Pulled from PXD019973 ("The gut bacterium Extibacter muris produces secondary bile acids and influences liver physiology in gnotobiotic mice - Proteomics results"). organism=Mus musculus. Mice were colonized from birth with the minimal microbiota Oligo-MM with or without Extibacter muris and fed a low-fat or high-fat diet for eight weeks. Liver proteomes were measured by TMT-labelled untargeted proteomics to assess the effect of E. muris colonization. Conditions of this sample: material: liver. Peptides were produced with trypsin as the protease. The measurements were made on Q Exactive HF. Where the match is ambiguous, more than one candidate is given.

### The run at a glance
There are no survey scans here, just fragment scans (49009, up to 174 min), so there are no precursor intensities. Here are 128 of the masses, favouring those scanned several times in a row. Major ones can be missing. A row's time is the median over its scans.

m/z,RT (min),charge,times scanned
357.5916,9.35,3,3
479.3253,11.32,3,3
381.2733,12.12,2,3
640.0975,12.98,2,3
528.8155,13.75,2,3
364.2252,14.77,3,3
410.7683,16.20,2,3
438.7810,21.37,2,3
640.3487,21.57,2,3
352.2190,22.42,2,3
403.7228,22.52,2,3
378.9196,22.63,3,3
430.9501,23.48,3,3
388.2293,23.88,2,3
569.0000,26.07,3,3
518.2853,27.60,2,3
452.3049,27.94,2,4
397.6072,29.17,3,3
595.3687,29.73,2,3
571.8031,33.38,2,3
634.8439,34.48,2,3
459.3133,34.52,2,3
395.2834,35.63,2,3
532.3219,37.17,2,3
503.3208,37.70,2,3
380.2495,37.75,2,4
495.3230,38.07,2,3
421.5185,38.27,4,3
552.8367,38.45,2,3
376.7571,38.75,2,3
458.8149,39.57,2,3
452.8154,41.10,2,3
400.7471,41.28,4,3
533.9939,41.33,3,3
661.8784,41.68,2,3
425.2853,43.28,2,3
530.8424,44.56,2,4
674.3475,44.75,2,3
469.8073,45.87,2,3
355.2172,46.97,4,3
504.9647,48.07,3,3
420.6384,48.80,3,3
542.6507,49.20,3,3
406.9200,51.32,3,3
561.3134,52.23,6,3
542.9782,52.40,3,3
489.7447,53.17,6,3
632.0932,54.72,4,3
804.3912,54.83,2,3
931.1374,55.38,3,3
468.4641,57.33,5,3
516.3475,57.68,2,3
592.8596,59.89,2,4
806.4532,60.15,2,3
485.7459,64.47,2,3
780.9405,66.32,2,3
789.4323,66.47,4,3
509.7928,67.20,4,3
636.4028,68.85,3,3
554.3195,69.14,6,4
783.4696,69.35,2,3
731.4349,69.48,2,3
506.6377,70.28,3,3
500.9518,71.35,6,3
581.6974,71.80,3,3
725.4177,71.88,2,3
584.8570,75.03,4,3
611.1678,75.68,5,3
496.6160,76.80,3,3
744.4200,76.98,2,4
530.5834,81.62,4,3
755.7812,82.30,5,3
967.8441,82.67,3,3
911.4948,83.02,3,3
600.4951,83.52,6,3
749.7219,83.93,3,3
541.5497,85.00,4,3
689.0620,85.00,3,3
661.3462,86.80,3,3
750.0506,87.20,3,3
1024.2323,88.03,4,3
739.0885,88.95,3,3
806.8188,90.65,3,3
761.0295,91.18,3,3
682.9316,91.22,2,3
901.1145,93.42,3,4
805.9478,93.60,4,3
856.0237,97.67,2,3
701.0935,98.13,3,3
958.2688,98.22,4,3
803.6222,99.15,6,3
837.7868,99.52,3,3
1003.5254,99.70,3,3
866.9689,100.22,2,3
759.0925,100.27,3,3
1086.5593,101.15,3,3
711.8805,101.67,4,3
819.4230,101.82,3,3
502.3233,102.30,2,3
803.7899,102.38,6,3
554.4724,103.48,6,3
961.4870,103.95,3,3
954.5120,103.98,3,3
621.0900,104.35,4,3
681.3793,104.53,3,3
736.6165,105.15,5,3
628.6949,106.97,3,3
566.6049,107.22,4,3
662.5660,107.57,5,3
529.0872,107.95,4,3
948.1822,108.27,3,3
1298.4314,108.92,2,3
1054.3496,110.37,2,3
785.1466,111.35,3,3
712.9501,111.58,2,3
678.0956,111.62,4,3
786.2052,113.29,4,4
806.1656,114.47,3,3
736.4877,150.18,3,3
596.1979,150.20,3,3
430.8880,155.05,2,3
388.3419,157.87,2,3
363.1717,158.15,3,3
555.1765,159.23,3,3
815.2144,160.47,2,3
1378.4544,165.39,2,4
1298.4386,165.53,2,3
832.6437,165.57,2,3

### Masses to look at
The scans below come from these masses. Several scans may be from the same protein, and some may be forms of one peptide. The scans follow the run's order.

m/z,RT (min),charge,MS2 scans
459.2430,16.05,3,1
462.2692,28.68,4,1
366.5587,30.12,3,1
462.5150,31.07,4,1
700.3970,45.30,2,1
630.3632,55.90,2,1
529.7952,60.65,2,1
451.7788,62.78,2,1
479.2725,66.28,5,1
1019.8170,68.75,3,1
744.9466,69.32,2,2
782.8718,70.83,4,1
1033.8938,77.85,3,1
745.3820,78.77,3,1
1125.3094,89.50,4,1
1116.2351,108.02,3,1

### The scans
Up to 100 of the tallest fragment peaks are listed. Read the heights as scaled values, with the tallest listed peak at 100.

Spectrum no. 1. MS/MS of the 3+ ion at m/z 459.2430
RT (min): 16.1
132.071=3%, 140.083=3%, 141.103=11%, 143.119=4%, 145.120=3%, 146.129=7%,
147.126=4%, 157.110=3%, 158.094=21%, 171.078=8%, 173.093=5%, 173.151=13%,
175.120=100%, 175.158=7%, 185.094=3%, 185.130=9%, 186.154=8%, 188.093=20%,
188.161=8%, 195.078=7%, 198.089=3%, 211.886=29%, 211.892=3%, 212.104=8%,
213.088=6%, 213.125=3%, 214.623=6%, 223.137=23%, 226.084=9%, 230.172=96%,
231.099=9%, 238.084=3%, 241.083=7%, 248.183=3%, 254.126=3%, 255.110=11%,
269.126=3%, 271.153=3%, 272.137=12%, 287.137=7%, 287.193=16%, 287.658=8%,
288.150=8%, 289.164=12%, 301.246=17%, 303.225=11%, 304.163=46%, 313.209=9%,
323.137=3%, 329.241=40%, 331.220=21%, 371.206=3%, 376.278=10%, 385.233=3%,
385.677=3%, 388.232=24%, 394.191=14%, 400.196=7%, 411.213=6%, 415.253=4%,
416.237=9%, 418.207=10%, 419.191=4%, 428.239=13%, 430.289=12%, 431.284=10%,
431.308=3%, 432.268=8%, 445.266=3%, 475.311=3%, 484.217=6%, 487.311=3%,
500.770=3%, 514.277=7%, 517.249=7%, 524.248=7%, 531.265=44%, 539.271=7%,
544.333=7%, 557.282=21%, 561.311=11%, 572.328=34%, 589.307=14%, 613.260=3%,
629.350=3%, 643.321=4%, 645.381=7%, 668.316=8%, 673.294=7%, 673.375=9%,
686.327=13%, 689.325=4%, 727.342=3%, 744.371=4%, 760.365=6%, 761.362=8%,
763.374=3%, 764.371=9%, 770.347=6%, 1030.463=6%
Ions assigned: 175.120: y1, 331.220: y2, 445.266: y3, 223.137: y3^2+, 287.658: y4^2+, 524.248: y8^2+, 329.241: b1, 572.328: b3, 673.375: b4, 157.110: y1-H2O, 158.094: y1-NH3, 313.209: y2-H2O, 428.239: y3-NH3, 214.623: y3-NH3^2+, 557.282: y4-NH3, 686.327: y5-NH3, 394.191: y6-NH3^2+, 1030.463: y8-NH3, 301.246: a1, 430.289: a2, 544.333: a3, 645.381: a4, 400.196: int(ENR), 230.172: cleaved tag
Sequence: (tmt)-VENTEENRR (confidence 99%)

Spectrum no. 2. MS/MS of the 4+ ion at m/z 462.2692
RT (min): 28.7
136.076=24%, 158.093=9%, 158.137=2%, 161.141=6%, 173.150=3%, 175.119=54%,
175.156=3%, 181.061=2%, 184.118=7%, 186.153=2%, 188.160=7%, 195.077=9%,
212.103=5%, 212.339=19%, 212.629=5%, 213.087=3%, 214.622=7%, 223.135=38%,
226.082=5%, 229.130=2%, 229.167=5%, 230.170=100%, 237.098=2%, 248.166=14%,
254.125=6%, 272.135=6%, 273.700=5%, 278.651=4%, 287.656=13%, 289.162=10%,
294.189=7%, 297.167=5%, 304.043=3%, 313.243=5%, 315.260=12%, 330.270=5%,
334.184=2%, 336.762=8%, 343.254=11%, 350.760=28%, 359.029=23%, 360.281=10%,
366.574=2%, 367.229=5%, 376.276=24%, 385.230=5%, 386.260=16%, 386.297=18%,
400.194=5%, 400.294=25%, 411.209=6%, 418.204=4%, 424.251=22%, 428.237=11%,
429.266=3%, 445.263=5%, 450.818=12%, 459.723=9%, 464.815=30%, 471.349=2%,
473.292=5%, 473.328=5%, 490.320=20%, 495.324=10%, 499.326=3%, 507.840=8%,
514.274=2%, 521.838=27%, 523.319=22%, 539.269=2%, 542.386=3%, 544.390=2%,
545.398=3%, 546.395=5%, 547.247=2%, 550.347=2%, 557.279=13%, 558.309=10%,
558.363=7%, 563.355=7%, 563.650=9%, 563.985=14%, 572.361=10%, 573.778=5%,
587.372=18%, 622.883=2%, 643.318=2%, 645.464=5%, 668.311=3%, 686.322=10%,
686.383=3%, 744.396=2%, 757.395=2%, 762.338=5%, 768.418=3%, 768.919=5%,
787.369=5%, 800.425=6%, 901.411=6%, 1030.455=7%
Relative to scan 1, this peptide measures about 470.34 Da heavier. The peaks in common include that scan's y1, y3, y3^2+ and y4^2+.
Ions assigned: 175.119: y1, 445.263: y3, 223.135: y3^2+, 287.656: y4^2+, 459.723: y7^2+, 573.778: y9^2+, 343.254: b1, 350.760: b2^2+, 400.294: b3^2+, 464.815: b4^2+, 521.838: b5^2+, 572.361: b6^2+, 158.093: y1-NH3, 428.237: y3-NH3, 214.622: y3-NH3^2+, 557.279: y4-NH3, 278.651: y4-H2O^2+, 686.322: y5-NH3, 787.369: y6-NH3, 901.411: y7-NH3, 1030.455: y8-NH3, 563.355: b6-H2O^2+, 315.260: a1, 400.194: int(ENR), 230.170: cleaved tag
Sequence: (tmt)-IK(tmt)VENTEENRR (confidence 99%)

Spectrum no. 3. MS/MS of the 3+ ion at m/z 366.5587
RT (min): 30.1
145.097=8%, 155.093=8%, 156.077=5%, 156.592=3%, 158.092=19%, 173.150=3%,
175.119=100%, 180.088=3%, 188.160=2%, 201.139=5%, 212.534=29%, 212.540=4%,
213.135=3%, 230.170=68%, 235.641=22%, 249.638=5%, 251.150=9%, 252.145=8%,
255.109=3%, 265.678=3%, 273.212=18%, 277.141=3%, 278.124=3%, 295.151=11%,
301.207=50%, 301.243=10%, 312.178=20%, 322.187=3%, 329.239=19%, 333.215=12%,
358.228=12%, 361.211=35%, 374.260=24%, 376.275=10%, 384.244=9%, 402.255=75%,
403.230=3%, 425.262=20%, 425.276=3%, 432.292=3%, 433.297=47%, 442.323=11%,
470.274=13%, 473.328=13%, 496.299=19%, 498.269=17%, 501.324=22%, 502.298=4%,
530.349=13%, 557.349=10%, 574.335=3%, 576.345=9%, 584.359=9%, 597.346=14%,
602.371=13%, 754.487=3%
Ions assigned: 175.119: y1, 312.178: y2, 156.592: y2^2+, 425.262: y3, 213.135: y3^2+, 496.299: y4, 597.346: y5, 301.207: b1, 402.255: b2, 501.324: b3, 602.371: b4, 158.092: y1-NH3, 295.151: y2-NH3, 384.244: b2-H2O, 584.359: b4-H2O, 273.212: a1, 374.260: a2, 473.328: a3, 251.150: int(LH), 322.187: int(ALH), 230.170: cleaved tag
Sequence: (tmt)-ATVTALHR (confidence 99%)

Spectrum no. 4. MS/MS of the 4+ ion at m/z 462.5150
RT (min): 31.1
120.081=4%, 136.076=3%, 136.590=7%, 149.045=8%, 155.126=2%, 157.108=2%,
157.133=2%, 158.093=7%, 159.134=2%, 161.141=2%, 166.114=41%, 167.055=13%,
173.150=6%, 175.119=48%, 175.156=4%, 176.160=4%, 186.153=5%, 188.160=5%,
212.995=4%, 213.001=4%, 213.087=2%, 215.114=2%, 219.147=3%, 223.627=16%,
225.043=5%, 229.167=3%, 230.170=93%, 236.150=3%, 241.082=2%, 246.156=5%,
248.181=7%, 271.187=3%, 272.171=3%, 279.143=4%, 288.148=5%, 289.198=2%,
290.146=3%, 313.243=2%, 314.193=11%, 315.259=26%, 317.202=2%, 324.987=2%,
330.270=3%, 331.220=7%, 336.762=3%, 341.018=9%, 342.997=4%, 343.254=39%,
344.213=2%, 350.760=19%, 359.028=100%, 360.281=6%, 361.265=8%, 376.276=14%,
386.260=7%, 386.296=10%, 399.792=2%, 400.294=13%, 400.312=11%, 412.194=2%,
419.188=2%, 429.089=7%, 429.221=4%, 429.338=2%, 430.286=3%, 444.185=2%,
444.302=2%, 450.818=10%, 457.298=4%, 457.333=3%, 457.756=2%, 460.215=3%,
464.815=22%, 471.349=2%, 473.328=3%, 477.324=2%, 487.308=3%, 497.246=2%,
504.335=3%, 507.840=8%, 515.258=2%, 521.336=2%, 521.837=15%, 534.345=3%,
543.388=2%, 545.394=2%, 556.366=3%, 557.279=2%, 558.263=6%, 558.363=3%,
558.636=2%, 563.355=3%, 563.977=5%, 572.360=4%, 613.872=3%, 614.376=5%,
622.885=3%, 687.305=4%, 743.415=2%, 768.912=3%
Relative to scan 2, this peptide measures about 0.98 Da heavier. The peaks in common include scan 2's b1, b2^2+, b3^2+, b4^2+, b5^2+, b6^2+ and y1. Shifted by that mass, divided by the ion's charge: that scan's y3^2+ to 223.627, y4^2+ to 288.148, y7^2+ to 460.215.
Ions assigned: 175.119: y1, 331.220: y2, 166.114: y2^2+, 223.627: y3^2+, 288.148: y4^2+, 460.215: y7^2+, 343.254: b1, 350.760: b2^2+, 400.294: b3^2+, 464.815: b4^2+, 521.837: b5^2+, 572.360: b6^2+, 157.108: y1-H2O, 158.093: y1-NH3, 314.193: y2-NH3, 429.221: y3-NH3, 215.114: y3-NH3^2+, 557.279: y4-H2O, 558.263: y4-NH3, 279.143: y4-H2O^2+, 687.305: y5-NH3, 563.355: b6-H2O^2+, 315.259: a1, 230.170: cleaved tag
Sequence: (tmt)-IK(tmt)VENTEEN(deam)RR (confidence 99%)

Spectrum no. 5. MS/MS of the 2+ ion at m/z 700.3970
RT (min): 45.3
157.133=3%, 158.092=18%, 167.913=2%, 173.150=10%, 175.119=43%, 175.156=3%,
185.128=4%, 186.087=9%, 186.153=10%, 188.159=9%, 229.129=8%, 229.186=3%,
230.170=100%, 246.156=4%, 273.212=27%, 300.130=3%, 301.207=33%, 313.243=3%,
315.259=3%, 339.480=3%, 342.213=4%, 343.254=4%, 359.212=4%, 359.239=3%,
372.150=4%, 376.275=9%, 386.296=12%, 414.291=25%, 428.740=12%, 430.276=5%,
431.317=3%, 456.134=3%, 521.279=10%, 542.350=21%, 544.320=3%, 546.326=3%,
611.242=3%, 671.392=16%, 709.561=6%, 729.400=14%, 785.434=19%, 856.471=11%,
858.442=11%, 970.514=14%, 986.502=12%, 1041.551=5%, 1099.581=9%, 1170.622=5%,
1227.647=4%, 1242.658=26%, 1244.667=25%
Ions assigned: 175.119: y1, 246.156: y2, 359.239: y3, 430.276: y4, 544.320: y5, 729.400: y7, 858.442: y8, 986.502: y9, 1099.581: y10, 301.207: b1, 414.291: b2, 542.350: b3, 671.392: b4, 785.434: b5, 856.471: b6, 970.514: b7, 1041.551: b8, 158.092: y1-NH3, 229.129: y2-NH3, 342.213: y3-NH3, 273.212: a1, 386.296: a2, 157.133: int(AL-CO), 185.128: int(AL), 186.087: int(NA), 300.130: int(NAN), 372.150: int(QEN), 230.170: cleaved tag
Sequence: (tmt)-AIQENANALAR (confidence 99%)

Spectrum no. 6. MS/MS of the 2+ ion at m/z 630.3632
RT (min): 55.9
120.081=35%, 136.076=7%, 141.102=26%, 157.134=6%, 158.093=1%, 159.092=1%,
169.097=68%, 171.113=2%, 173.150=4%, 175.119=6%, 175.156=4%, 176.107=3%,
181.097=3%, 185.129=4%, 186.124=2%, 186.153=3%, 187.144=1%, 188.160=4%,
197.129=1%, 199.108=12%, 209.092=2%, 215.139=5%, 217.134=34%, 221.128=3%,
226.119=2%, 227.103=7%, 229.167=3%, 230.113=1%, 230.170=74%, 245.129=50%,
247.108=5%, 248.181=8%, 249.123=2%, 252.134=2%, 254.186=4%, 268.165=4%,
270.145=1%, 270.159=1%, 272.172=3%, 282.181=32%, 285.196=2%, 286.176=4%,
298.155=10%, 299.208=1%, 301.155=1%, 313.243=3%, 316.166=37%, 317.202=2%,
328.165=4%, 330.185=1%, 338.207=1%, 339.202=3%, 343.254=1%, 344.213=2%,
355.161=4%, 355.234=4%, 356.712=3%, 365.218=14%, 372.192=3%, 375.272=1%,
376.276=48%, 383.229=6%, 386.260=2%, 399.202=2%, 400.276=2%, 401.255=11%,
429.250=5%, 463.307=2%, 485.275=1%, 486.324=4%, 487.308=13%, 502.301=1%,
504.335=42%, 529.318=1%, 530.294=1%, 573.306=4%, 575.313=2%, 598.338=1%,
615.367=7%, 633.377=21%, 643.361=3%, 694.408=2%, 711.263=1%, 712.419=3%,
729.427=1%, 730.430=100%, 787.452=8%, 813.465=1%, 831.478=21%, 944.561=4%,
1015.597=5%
Ions assigned: 376.276: y1, 504.335: y2, 633.377: y3, 730.430: y4, 831.478: y5, 944.561: y6, 1015.597: y7, 245.129: b2, 316.166: b3, 429.250: b4, 530.294: b5, 486.324: y2-H2O, 487.308: y2-NH3, 615.367: y3-H2O, 712.419: y4-H2O, 356.712: y4-H2O^2+, 813.465: y5-H2O, 298.155: b3-H2O, 217.134: a2, 401.255: a4, 502.301: a5, 141.102: int(PA-CO), 157.134: int(AL-CO), 169.097: int(PA), 171.113: int(TP-CO), 181.097: int(TP-H2O), 185.129: int(AL), 187.144: int(LT-CO), 197.129: int(LT-H2O), 199.108: int(TP), 209.092: int(PE-H2O), 215.139: int(LT), 227.103: int(PE), 268.165: int(ALT-H2O), 282.181: int(PAL), 286.176: int(ALT), 355.161: int(PEQ), 383.229: int(PALT), 120.081: immonium F, 230.170: cleaved tag
Sequence: FPALTPEQK(tmt) (confidence 99%)

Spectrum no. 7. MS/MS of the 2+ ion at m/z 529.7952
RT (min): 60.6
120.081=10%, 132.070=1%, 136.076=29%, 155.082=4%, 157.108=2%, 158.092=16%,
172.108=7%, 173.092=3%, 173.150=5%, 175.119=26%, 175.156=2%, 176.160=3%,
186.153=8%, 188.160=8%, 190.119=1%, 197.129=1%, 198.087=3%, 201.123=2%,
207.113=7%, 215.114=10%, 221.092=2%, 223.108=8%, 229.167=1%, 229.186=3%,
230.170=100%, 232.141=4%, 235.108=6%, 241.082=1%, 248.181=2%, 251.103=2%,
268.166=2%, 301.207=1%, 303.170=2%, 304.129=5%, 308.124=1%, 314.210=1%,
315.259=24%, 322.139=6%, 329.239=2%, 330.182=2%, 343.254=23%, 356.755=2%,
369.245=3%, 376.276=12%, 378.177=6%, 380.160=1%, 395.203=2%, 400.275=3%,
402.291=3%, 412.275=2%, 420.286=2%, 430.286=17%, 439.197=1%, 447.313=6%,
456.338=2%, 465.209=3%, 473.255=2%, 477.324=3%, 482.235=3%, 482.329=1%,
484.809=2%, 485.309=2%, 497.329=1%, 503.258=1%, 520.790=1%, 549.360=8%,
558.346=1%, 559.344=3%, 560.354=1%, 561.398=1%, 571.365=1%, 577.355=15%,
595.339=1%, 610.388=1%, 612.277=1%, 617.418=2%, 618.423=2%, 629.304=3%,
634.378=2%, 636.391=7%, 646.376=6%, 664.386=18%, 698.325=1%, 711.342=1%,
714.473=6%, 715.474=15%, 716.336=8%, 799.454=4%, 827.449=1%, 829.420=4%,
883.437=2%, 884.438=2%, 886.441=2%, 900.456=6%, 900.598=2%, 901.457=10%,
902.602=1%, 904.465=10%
Ions assigned: 175.119: y1, 232.141: y2, 395.203: y3, 482.235: y4, 629.304: y5, 716.336: y6, 343.254: b1, 430.286: b2, 577.355: b3, 664.386: b4, 827.449: b5, 157.108: y1-H2O, 158.092: y1-NH3, 215.114: y2-NH3, 378.177: y3-NH3, 465.209: y4-NH3, 612.277: y5-NH3, 698.325: y6-H2O, 412.275: b2-H2O, 559.344: b3-H2O, 646.376: b4-H2O, 315.259: a1, 402.291: a2, 549.360: a3, 636.391: a4, 799.454: a5, 520.790: p-H2O^2+, 207.113: int(SF-CO), 221.092: int(YG), 223.108: int(SY-CO), 235.108: int(SF), 251.103: int(SY), 304.129: int(SFS-H2O), 308.124: int(SYG), 322.139: int(SFS), 120.081: immonium F, 136.076: immonium Y, 230.170: cleaved tag
Sequence: (tmt)-LSFSYGR (confidence 99%)

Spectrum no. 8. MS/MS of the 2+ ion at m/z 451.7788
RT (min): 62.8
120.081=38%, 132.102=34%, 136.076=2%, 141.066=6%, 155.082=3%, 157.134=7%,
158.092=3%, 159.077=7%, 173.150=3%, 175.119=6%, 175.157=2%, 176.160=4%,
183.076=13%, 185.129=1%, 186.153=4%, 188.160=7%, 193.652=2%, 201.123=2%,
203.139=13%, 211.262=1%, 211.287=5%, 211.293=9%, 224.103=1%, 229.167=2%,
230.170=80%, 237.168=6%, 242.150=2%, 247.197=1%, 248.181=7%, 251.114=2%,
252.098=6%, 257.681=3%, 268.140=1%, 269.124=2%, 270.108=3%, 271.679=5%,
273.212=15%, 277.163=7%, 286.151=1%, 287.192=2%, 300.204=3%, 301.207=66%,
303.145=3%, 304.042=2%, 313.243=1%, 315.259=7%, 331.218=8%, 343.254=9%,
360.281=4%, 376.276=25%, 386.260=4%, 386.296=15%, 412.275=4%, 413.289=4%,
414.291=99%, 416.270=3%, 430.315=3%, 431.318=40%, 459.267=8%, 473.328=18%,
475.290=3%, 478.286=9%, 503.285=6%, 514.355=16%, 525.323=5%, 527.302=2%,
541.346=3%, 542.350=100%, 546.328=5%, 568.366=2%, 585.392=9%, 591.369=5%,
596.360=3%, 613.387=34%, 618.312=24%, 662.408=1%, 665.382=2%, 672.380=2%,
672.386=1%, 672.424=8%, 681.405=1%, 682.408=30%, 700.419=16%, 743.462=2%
Ions assigned: 132.102: y1, 203.139: y2, 301.207: b1, 414.291: b2, 542.350: b3, 613.387: b4, 700.419: b5, 185.129: y2-H2O, 525.323: b3-NH3, 596.360: b4-NH3, 682.408: b5-H2O, 273.212: a1, 386.296: a2, 514.355: a3, 585.392: a4, 672.424: a5, 141.066: int(AS-H2O), 159.077: int(AS), 242.150: int(LQ), 230.170: cleaved tag
Sequence: (tmt)-ALQASAL (confidence 98%)

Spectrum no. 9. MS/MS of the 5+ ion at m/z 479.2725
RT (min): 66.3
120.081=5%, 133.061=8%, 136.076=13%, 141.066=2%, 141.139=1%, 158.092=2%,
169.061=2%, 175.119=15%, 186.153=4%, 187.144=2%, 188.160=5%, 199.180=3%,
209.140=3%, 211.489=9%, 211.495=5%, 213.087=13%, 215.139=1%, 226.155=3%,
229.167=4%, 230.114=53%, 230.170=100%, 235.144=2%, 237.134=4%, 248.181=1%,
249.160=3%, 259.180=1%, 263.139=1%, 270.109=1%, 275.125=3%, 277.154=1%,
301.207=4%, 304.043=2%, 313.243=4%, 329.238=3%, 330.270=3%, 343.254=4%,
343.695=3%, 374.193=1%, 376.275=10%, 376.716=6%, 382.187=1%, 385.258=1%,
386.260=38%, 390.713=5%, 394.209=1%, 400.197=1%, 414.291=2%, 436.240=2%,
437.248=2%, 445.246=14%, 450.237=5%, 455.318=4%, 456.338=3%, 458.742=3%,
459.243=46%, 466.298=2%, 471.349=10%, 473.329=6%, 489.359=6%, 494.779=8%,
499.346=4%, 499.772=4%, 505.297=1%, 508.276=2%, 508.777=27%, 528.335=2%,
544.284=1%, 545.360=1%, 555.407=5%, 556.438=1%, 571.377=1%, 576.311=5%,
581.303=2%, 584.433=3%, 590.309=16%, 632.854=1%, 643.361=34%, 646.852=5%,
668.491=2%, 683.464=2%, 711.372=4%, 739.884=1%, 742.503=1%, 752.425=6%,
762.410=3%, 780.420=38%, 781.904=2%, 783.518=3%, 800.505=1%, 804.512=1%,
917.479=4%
Ions assigned: 133.061: y1, 230.114: y2, 301.207: b1, 414.291: b2, 528.335: b3, 643.361: b4, 780.420: b5, 390.713: b5^2+, 917.479: b6, 459.243: b6^2+, 508.777: b7^2+, 590.309: b8^2+, 646.852: b9^2+, 711.372: b10^2+, 739.884: b11^2+, 213.087: y2-NH3, 762.410: b5-H2O, 450.237: b6-H2O^2+, 499.772: b7-H2O^2+, 581.303: b8-H2O^2+, 752.425: a5, 187.144: int(TL-CO), 209.140: int(HV-CO), 215.139: int(TL), 235.144: int(VY-CO), 237.134: int(HV), 249.160: int(YL-CO), 263.139: int(VY), 275.125: int(HH), 277.154: int(YL), 374.193: int(HHV), 400.197: int(HVY), 455.318: int(K(tmt)P), 471.349: int(LK(tmt)), 584.433: int(LLK(tmt)), 136.076: immonium Y, 230.170: cleaved tag
Sequence: (tmt)-ALNDHHVYLEGTLLK(tmt)PN (confidence 99%)

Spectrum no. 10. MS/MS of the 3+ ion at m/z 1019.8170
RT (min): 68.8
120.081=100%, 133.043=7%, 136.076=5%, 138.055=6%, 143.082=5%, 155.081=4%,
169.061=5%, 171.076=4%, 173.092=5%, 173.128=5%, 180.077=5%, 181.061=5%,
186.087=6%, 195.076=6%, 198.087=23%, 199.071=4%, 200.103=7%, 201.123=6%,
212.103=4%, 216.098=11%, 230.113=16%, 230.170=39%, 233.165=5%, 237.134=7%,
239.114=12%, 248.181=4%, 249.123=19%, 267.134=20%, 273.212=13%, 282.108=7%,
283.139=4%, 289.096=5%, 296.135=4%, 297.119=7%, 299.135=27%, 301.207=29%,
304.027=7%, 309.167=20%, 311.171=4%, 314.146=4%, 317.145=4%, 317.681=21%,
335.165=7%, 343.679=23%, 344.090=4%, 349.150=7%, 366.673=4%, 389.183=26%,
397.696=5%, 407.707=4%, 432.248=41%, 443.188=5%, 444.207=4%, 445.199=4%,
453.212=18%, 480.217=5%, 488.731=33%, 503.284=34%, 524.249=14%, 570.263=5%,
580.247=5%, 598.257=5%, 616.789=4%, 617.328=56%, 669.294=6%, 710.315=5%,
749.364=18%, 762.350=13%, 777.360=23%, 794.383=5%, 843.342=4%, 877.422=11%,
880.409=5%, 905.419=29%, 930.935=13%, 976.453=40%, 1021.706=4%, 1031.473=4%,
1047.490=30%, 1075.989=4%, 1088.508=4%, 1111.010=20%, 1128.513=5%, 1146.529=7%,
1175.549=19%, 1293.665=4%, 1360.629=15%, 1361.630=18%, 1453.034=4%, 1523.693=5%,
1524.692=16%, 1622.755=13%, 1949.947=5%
Ions assigned: 267.134: y2, 301.207: b1, 432.248: b2, 503.284: b3, 617.328: b4, 777.360: b5, 905.419: b6, 976.453: b7, 1047.490: b8, 1175.549: b9, 1360.629: b11, 1523.693: b12, 1622.755: b13, 880.409: b14^2+, 930.935: b15^2+, 249.123: y2-H2O, 273.212: a1, 749.364: a5, 877.422: a6, 143.082: int(AA), 155.081: int(AT-H2O), 173.092: int(AT), 173.128: int(SL-CO), 186.087: int(AN), 198.087: int(QS-H2O), 200.103: int(QA), 201.123: int(SL), 212.103: int(TQ-H2O), 216.098: int(QS), 230.113: int(TQ), 237.134: int(VH), 239.114: int(HT), 289.096: int(C(cam)Q), 296.135: int(HTG), 299.135: int(TQS-H2O), 314.146: int(QGQ), 317.145: int(TQS), 349.150: int(GQY), 120.081: immonium F, 133.043: immonium C(cam), 136.076: immonium Y, 230.170: cleaved tag, 1361.630: b11 M+1
Sequence: (tmt)-AMANC(cam)QAAQGQYVHTGSSGAAATQSLFT (confidence 99%)

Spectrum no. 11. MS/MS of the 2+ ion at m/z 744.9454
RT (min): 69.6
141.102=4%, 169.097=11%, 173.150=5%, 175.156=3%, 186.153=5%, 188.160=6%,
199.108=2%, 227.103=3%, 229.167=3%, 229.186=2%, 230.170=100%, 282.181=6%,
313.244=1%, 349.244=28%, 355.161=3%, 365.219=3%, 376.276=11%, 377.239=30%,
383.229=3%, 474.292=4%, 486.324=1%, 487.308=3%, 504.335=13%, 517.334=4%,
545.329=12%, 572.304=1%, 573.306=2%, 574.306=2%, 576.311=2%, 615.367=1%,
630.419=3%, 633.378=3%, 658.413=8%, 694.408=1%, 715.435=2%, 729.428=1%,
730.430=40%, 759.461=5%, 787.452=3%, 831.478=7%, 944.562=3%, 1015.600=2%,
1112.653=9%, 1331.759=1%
Compared with scan 6, this peptide measures about 229.16 Da heavier. The peaks in common include scan 6's y1, y2, y3, y4, y5, y6 and y7. Moved by the same mass: that scan's b2 to 474.292, b3 to 545.329, b4 to 658.413, b5 to 759.461.
Ions assigned: 376.276: y1, 504.335: y2, 633.378: y3, 730.430: y4, 831.478: y5, 944.562: y6, 1015.600: y7, 1112.653: y8, 377.239: b1, 474.292: b2, 545.329: b3, 658.413: b4, 759.461: b5, 486.324: y2-H2O, 487.308: y2-NH3, 615.367: y3-H2O, 349.244: a1, 517.334: a3, 630.419: a4, 141.102: int(PA-CO), 169.097: int(PA), 199.108: int(TP), 227.103: int(PE), 282.181: int(PAL), 355.161: int(PEQ), 383.229: int(PALT), 230.170: cleaved tag
Sequence: (tmt)-FPALTPEQK(tmt) (confidence 99%)

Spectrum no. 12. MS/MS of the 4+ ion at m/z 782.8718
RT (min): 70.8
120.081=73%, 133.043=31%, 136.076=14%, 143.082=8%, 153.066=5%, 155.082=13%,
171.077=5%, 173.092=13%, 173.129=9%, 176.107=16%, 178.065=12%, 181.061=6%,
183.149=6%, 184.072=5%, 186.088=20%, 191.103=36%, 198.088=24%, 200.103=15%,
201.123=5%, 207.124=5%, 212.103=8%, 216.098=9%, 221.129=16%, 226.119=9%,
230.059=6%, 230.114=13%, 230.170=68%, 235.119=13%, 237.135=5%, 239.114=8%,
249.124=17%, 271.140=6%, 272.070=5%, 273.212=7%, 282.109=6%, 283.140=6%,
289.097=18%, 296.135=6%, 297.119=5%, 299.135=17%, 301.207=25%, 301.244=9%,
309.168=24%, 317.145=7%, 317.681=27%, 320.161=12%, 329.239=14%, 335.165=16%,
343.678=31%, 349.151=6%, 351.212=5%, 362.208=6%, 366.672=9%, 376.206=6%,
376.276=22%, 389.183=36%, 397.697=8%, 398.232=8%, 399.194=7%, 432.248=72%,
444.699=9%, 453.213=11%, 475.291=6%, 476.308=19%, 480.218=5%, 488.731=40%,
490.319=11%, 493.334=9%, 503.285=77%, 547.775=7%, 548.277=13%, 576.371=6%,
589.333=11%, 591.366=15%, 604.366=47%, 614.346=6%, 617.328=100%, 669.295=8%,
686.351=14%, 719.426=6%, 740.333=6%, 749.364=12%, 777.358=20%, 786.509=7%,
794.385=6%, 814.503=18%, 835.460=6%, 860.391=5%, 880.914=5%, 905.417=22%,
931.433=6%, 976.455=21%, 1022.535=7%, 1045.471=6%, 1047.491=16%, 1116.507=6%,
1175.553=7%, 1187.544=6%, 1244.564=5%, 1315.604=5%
Relative to scan 10, the neutral mass is about 71.03 Da heavier. Shared peaks include scan 10's b2, b3, b4, b5, b6, b7, b8 and b9.
Ions assigned: 191.103: y2, 301.207: b1, 432.248: b2, 503.285: b3, 617.328: b4, 777.358: b5, 905.417: b6, 976.455: b7, 1047.491: b8, 1175.553: b9, 173.092: y2-H2O, 320.161: y3-H2O, 794.385: y17-H2O^2+, 273.212: a1, 475.291: a3, 589.333: a4, 749.364: a5, 198.088: int(SGA-H2O), 200.103: int(GAA), 216.098: int(SGA), 271.140: int(QAA), 296.135: int(HTG), 299.135: int(TQS-H2O), 317.145: int(TQS), 349.151: int(GQY), 362.208: int(LFT), 120.081: immonium F, 133.043: immonium C(cam), 136.076: immonium Y, 230.170: cleaved tag
Sequence: (tmt)-AMANC(cam)QAAQGQYVHTGSSGAAATQSLFTA (confidence 90%)

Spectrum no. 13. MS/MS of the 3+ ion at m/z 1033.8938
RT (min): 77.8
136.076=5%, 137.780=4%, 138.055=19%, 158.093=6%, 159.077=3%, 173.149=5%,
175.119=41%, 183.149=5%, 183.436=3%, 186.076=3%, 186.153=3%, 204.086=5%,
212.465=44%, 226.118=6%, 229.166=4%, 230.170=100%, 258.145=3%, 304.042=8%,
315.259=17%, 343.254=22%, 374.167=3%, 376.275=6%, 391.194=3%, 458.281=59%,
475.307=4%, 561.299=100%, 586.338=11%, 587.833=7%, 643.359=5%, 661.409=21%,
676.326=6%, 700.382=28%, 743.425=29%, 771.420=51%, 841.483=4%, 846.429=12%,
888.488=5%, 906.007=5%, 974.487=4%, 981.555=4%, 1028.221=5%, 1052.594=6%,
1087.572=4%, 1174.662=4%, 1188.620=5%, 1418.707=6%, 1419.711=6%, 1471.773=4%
Ions assigned: 175.119: y1, 391.194: y3, 561.299: y5, 676.326: y6, 846.429: y8, 974.487: y9, 1087.572: y10, 1188.620: y11, 1418.707: y13, 888.488: y14^2+, 343.254: b1, 458.281: b2, 586.338: b3, 643.359: b4, 700.382: b5, 771.420: b6, 981.555: b8, 1052.594: b9, 841.483: b13^2+, 906.007: b14^2+, 158.093: y1-NH3, 374.167: y3-NH3, 315.259: a1, 743.425: a6, 1028.221: p-NH3^3+, 159.077: int(GT), 226.118: int(GAP), 258.145: int(GLS), 230.170: cleaved tag, 1419.711: y13 M+1
Sequence: (tmt)-LDQGGAPLAGTNK(tmt)ETTIQGLDGLSER (confidence 99%)

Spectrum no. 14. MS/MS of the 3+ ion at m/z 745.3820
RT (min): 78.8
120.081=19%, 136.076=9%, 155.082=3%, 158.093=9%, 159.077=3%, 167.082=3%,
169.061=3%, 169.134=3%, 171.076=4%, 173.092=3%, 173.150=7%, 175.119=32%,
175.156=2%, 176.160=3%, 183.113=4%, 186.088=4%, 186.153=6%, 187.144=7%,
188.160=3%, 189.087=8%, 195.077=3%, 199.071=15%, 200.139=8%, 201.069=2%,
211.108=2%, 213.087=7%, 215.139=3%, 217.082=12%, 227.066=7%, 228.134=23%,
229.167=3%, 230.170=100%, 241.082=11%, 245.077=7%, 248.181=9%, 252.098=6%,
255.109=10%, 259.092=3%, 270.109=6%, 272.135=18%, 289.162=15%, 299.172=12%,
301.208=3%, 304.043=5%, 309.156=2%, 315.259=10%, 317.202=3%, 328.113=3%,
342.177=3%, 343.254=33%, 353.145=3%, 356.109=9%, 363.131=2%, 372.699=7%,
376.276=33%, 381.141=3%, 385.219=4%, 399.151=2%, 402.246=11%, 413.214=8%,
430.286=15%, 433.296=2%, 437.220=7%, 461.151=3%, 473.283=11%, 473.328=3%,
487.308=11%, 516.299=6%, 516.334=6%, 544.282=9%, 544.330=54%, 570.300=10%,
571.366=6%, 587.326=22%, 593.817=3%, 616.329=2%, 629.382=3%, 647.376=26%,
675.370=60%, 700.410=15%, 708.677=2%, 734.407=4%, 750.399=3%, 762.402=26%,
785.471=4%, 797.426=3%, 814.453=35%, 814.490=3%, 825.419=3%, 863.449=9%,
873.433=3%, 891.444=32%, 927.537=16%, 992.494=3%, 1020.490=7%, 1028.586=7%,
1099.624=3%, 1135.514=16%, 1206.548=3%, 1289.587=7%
Ions assigned: 175.119: y1, 289.162: y2, 402.246: y3, 473.283: y4, 587.326: y5, 700.410: y6, 814.453: y7, 927.537: y8, 1028.586: y9, 1099.624: y10, 343.254: b1, 430.286: b2, 487.308: b3, 544.330: b4, 675.370: b5, 762.402: b6, 891.444: b7, 1020.490: b8, 1135.514: b9, 1206.548: b10, 158.093: y1-NH3, 272.135: y2-NH3, 385.219: y3-NH3, 570.300: y5-NH3, 797.426: y7-NH3, 873.433: b7-H2O, 1289.587: b11-H2O, 315.259: a1, 516.334: a4, 647.376: a5, 734.407: a6, 863.449: a7, 992.494: a8, 155.082: int(AT-H2O), 173.092: int(AT), 186.088: int(NA), 187.144: int(TL-CO), 189.087: int(SE-CO), 199.071: int(SE-H2O), 200.139: int(LN-CO), 215.139: int(TL), 217.082: int(SE), 227.066: int(ED-H2O), 228.134: int(LN), 241.082: int(EE-H2O), 245.077: int(ED), 259.092: int(EE), 299.172: int(LNA), 342.177: int(NLN), 413.214: int(NLNA), 461.151: int(SEED), 230.170: cleaved tag
Sequence: (tmt)-LSGGMSEEDATLNLNAINR (confidence 99%)

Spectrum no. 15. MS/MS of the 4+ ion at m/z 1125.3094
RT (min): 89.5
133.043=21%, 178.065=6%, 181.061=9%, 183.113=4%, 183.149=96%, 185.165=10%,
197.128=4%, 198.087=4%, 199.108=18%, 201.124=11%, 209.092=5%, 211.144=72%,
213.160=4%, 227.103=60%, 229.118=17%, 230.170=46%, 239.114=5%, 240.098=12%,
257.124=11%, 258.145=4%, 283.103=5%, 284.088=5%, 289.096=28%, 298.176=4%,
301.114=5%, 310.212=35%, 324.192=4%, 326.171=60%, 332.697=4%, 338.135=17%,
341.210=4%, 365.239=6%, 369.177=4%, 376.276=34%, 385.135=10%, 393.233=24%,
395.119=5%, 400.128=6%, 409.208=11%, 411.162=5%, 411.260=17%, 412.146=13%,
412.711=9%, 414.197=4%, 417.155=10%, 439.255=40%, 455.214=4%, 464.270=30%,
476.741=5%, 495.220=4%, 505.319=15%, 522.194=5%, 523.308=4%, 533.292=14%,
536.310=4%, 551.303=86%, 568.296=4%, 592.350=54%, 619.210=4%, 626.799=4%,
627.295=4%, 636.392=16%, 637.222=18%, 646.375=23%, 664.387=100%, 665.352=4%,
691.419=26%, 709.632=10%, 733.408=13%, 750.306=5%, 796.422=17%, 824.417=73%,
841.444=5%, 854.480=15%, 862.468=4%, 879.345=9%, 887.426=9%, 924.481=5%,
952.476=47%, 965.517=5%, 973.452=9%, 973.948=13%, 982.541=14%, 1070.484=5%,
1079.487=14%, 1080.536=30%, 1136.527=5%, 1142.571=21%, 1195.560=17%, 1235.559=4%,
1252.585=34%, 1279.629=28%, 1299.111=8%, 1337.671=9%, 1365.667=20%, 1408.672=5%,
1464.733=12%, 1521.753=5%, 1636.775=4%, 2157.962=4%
Ions assigned: 376.276: y1, 505.319: y2, 592.350: y3, 691.419: y4, 854.480: y5, 982.541: y6, 1142.571: y7, 1279.629: y8, 1408.672: y9, 1521.753: y10, 1636.775: y11, 887.426: y12^2+, 973.452: y14^2+, 2157.962: y16, 1079.487: y16^2+, 393.233: b1, 464.270: b2, 551.303: b3, 664.387: b4, 824.417: b5, 952.476: b6, 1080.536: b7, 1195.560: b8, 1252.585: b9, 1365.667: b10, 1464.733: b11, 965.517: y6-NH3, 1070.484: y16-H2O^2+, 533.292: b3-H2O, 646.375: b4-H2O, 1235.559: b9-NH3, 365.239: a1, 523.308: a3, 636.392: a4, 796.422: a5, 924.481: a6, 1337.671: a10, 183.113: int(SI-H2O), 183.149: int(PI-CO), 185.165: int(LV-CO), 197.128: int(VP), 199.108: int(EP-CO), 201.124: int(SI), 209.092: int(EP-H2O), 211.144: int(PI), 213.160: int(LV), 227.103: int(EP), 229.118: int(VE), 257.124: int(QQ), 289.096: int(C(cam)Q), 301.114: int(QN(deam)G), 310.212: int(LVP), 326.171: int(VEP), 385.135: int(PDGD), 414.197: int(QN(deam)GL), 417.155: int(C(cam)QQ), 439.255: int(PIVE), 455.214: int(VEPE), 495.220: int(HDLE), 522.194: int(PDGDH), 536.310: int(PIVEP), 637.222: int(PDGDHD), 665.352: int(PIVEPE), 133.043: immonium C(cam), 230.170: cleaved tag, 973.948: y14^2+ M+1
Sequence: (tmt)-YASIC(cam)QQN(deam)GLVPIVEPEVLPDGDHDLEHC(cam)QYVSEK(tmt) (confidence 99%)

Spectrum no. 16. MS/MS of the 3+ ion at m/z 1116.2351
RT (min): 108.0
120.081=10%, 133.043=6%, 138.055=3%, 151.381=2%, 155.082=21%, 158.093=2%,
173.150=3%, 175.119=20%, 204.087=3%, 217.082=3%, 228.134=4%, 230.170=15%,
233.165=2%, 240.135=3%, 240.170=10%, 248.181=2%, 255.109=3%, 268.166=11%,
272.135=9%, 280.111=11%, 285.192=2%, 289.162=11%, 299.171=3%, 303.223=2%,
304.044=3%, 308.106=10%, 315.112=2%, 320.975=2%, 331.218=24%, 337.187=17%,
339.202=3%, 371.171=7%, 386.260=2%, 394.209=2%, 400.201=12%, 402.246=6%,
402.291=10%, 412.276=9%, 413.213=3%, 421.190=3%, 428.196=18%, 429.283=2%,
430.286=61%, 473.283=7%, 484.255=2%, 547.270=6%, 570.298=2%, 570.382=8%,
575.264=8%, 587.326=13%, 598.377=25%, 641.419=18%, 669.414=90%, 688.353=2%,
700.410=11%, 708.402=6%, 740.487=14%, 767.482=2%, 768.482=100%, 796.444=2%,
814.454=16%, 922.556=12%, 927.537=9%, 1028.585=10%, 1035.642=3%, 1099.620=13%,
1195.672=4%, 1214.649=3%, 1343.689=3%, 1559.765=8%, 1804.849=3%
Compared with scan 14, this peptide measures about 1112.56 Da heavier. Recurring here: that scan's y3, y4, y5, y6, y7, y8, y9 and y10.
Ions assigned: 175.119: y1, 289.162: y2, 402.246: y3, 473.283: y4, 587.326: y5, 700.410: y6, 814.454: y7, 927.537: y8, 1028.585: y9, 1099.620: y10, 1214.649: y11, 1343.689: y12, 1559.765: y14, 1804.849: y17, 331.218: b1, 430.286: b2, 598.377: b4, 669.414: b5, 768.482: b6, 922.556: b8, 1035.642: b9, 1195.672: b10, 158.093: y1-NH3, 272.135: y2-NH3, 570.298: y5-NH3, 412.276: b2-H2O, 303.223: a1, 402.291: a2, 570.382: a4, 641.419: a5, 740.487: a6, 155.082: int(PG), 217.082: int(SE), 228.134: int(LN), 240.135: int(PAA), 268.166: int(VPA), 280.111: int(C(cam)F-CO), 299.171: int(LNA), 308.106: int(C(cam)F), 339.202: int(VPAA), 413.213: int(NLNA), 421.190: int(IC(cam)F), 428.196: int(PGIC(cam)), 575.264: int(PGIC(cam)F), 688.353: int(PGIC(cam)FL), 120.081: immonium F, 133.043: immonium C(cam), 230.170: cleaved tag
Sequence: (tmt)-TVPAAVPGIC(cam)FLSGGMSEEDATLNLNAINR (confidence 99%)

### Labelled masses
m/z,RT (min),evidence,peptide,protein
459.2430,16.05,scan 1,(tmt)-VENTEENRR,Aldob (or a close relative)
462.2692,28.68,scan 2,(tmt)-IK(tmt)VENTEENRR,Aldob
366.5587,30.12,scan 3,(tmt)-ATVTALHR,Aldob
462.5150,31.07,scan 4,(tmt)-IK(tmt)VENTEEN(deam)RR,Aldob
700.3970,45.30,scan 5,(tmt)-AIQENANALAR,Aldob
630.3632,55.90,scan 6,FPALTPEQK(tmt),Aldob
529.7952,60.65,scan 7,(tmt)-LSFSYGR,Aldob
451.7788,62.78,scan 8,(tmt)-ALQASAL,Aldob (or a close relative)
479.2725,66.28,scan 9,(tmt)-ALNDHHVYLEGTLLK(tmt)PN,Aldob
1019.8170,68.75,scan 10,(tmt)-AMANC(cam)QAAQGQYVHTGSSGAAATQSLFT,Aldob
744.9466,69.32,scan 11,(tmt)-FPALTPEQK(tmt),Aldob
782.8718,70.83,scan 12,(tmt)-AMANC(cam)QAAQGQYVHTGSSGAAATQSLFTA,Aldob
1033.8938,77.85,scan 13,(tmt)-LDQGGAPLAGTNK(tmt)ETTIQGLDGLSER,Aldob
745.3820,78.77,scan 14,(tmt)-LSGGMSEEDATLNLNAINR,Aldob
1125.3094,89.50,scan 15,(tmt)-YASIC(cam)QQN(deam)GLVPIVEPEVLPDGDHDLEHC(cam)QYVSEK(tmt),Aldob
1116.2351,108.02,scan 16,(tmt)-TVPAAVPGIC(cam)FLSGGMSEEDATLNLNAINR,Aldob

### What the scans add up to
- Scans 1, 2, 3, 4, 5, 6, 7, 8, 9, 10, 11, 12, 13, 14, 15 and 16: 14 peptides of Fructose-bisphosphate aldolase B (Aldob, Q91Y97). These scans cover residues 5-13, 47-57, 109-134, 163-208, 216-232, 252-289, 298-311 and 332-360 of its 364 residues. 2 of the peptides could also come from a close relative.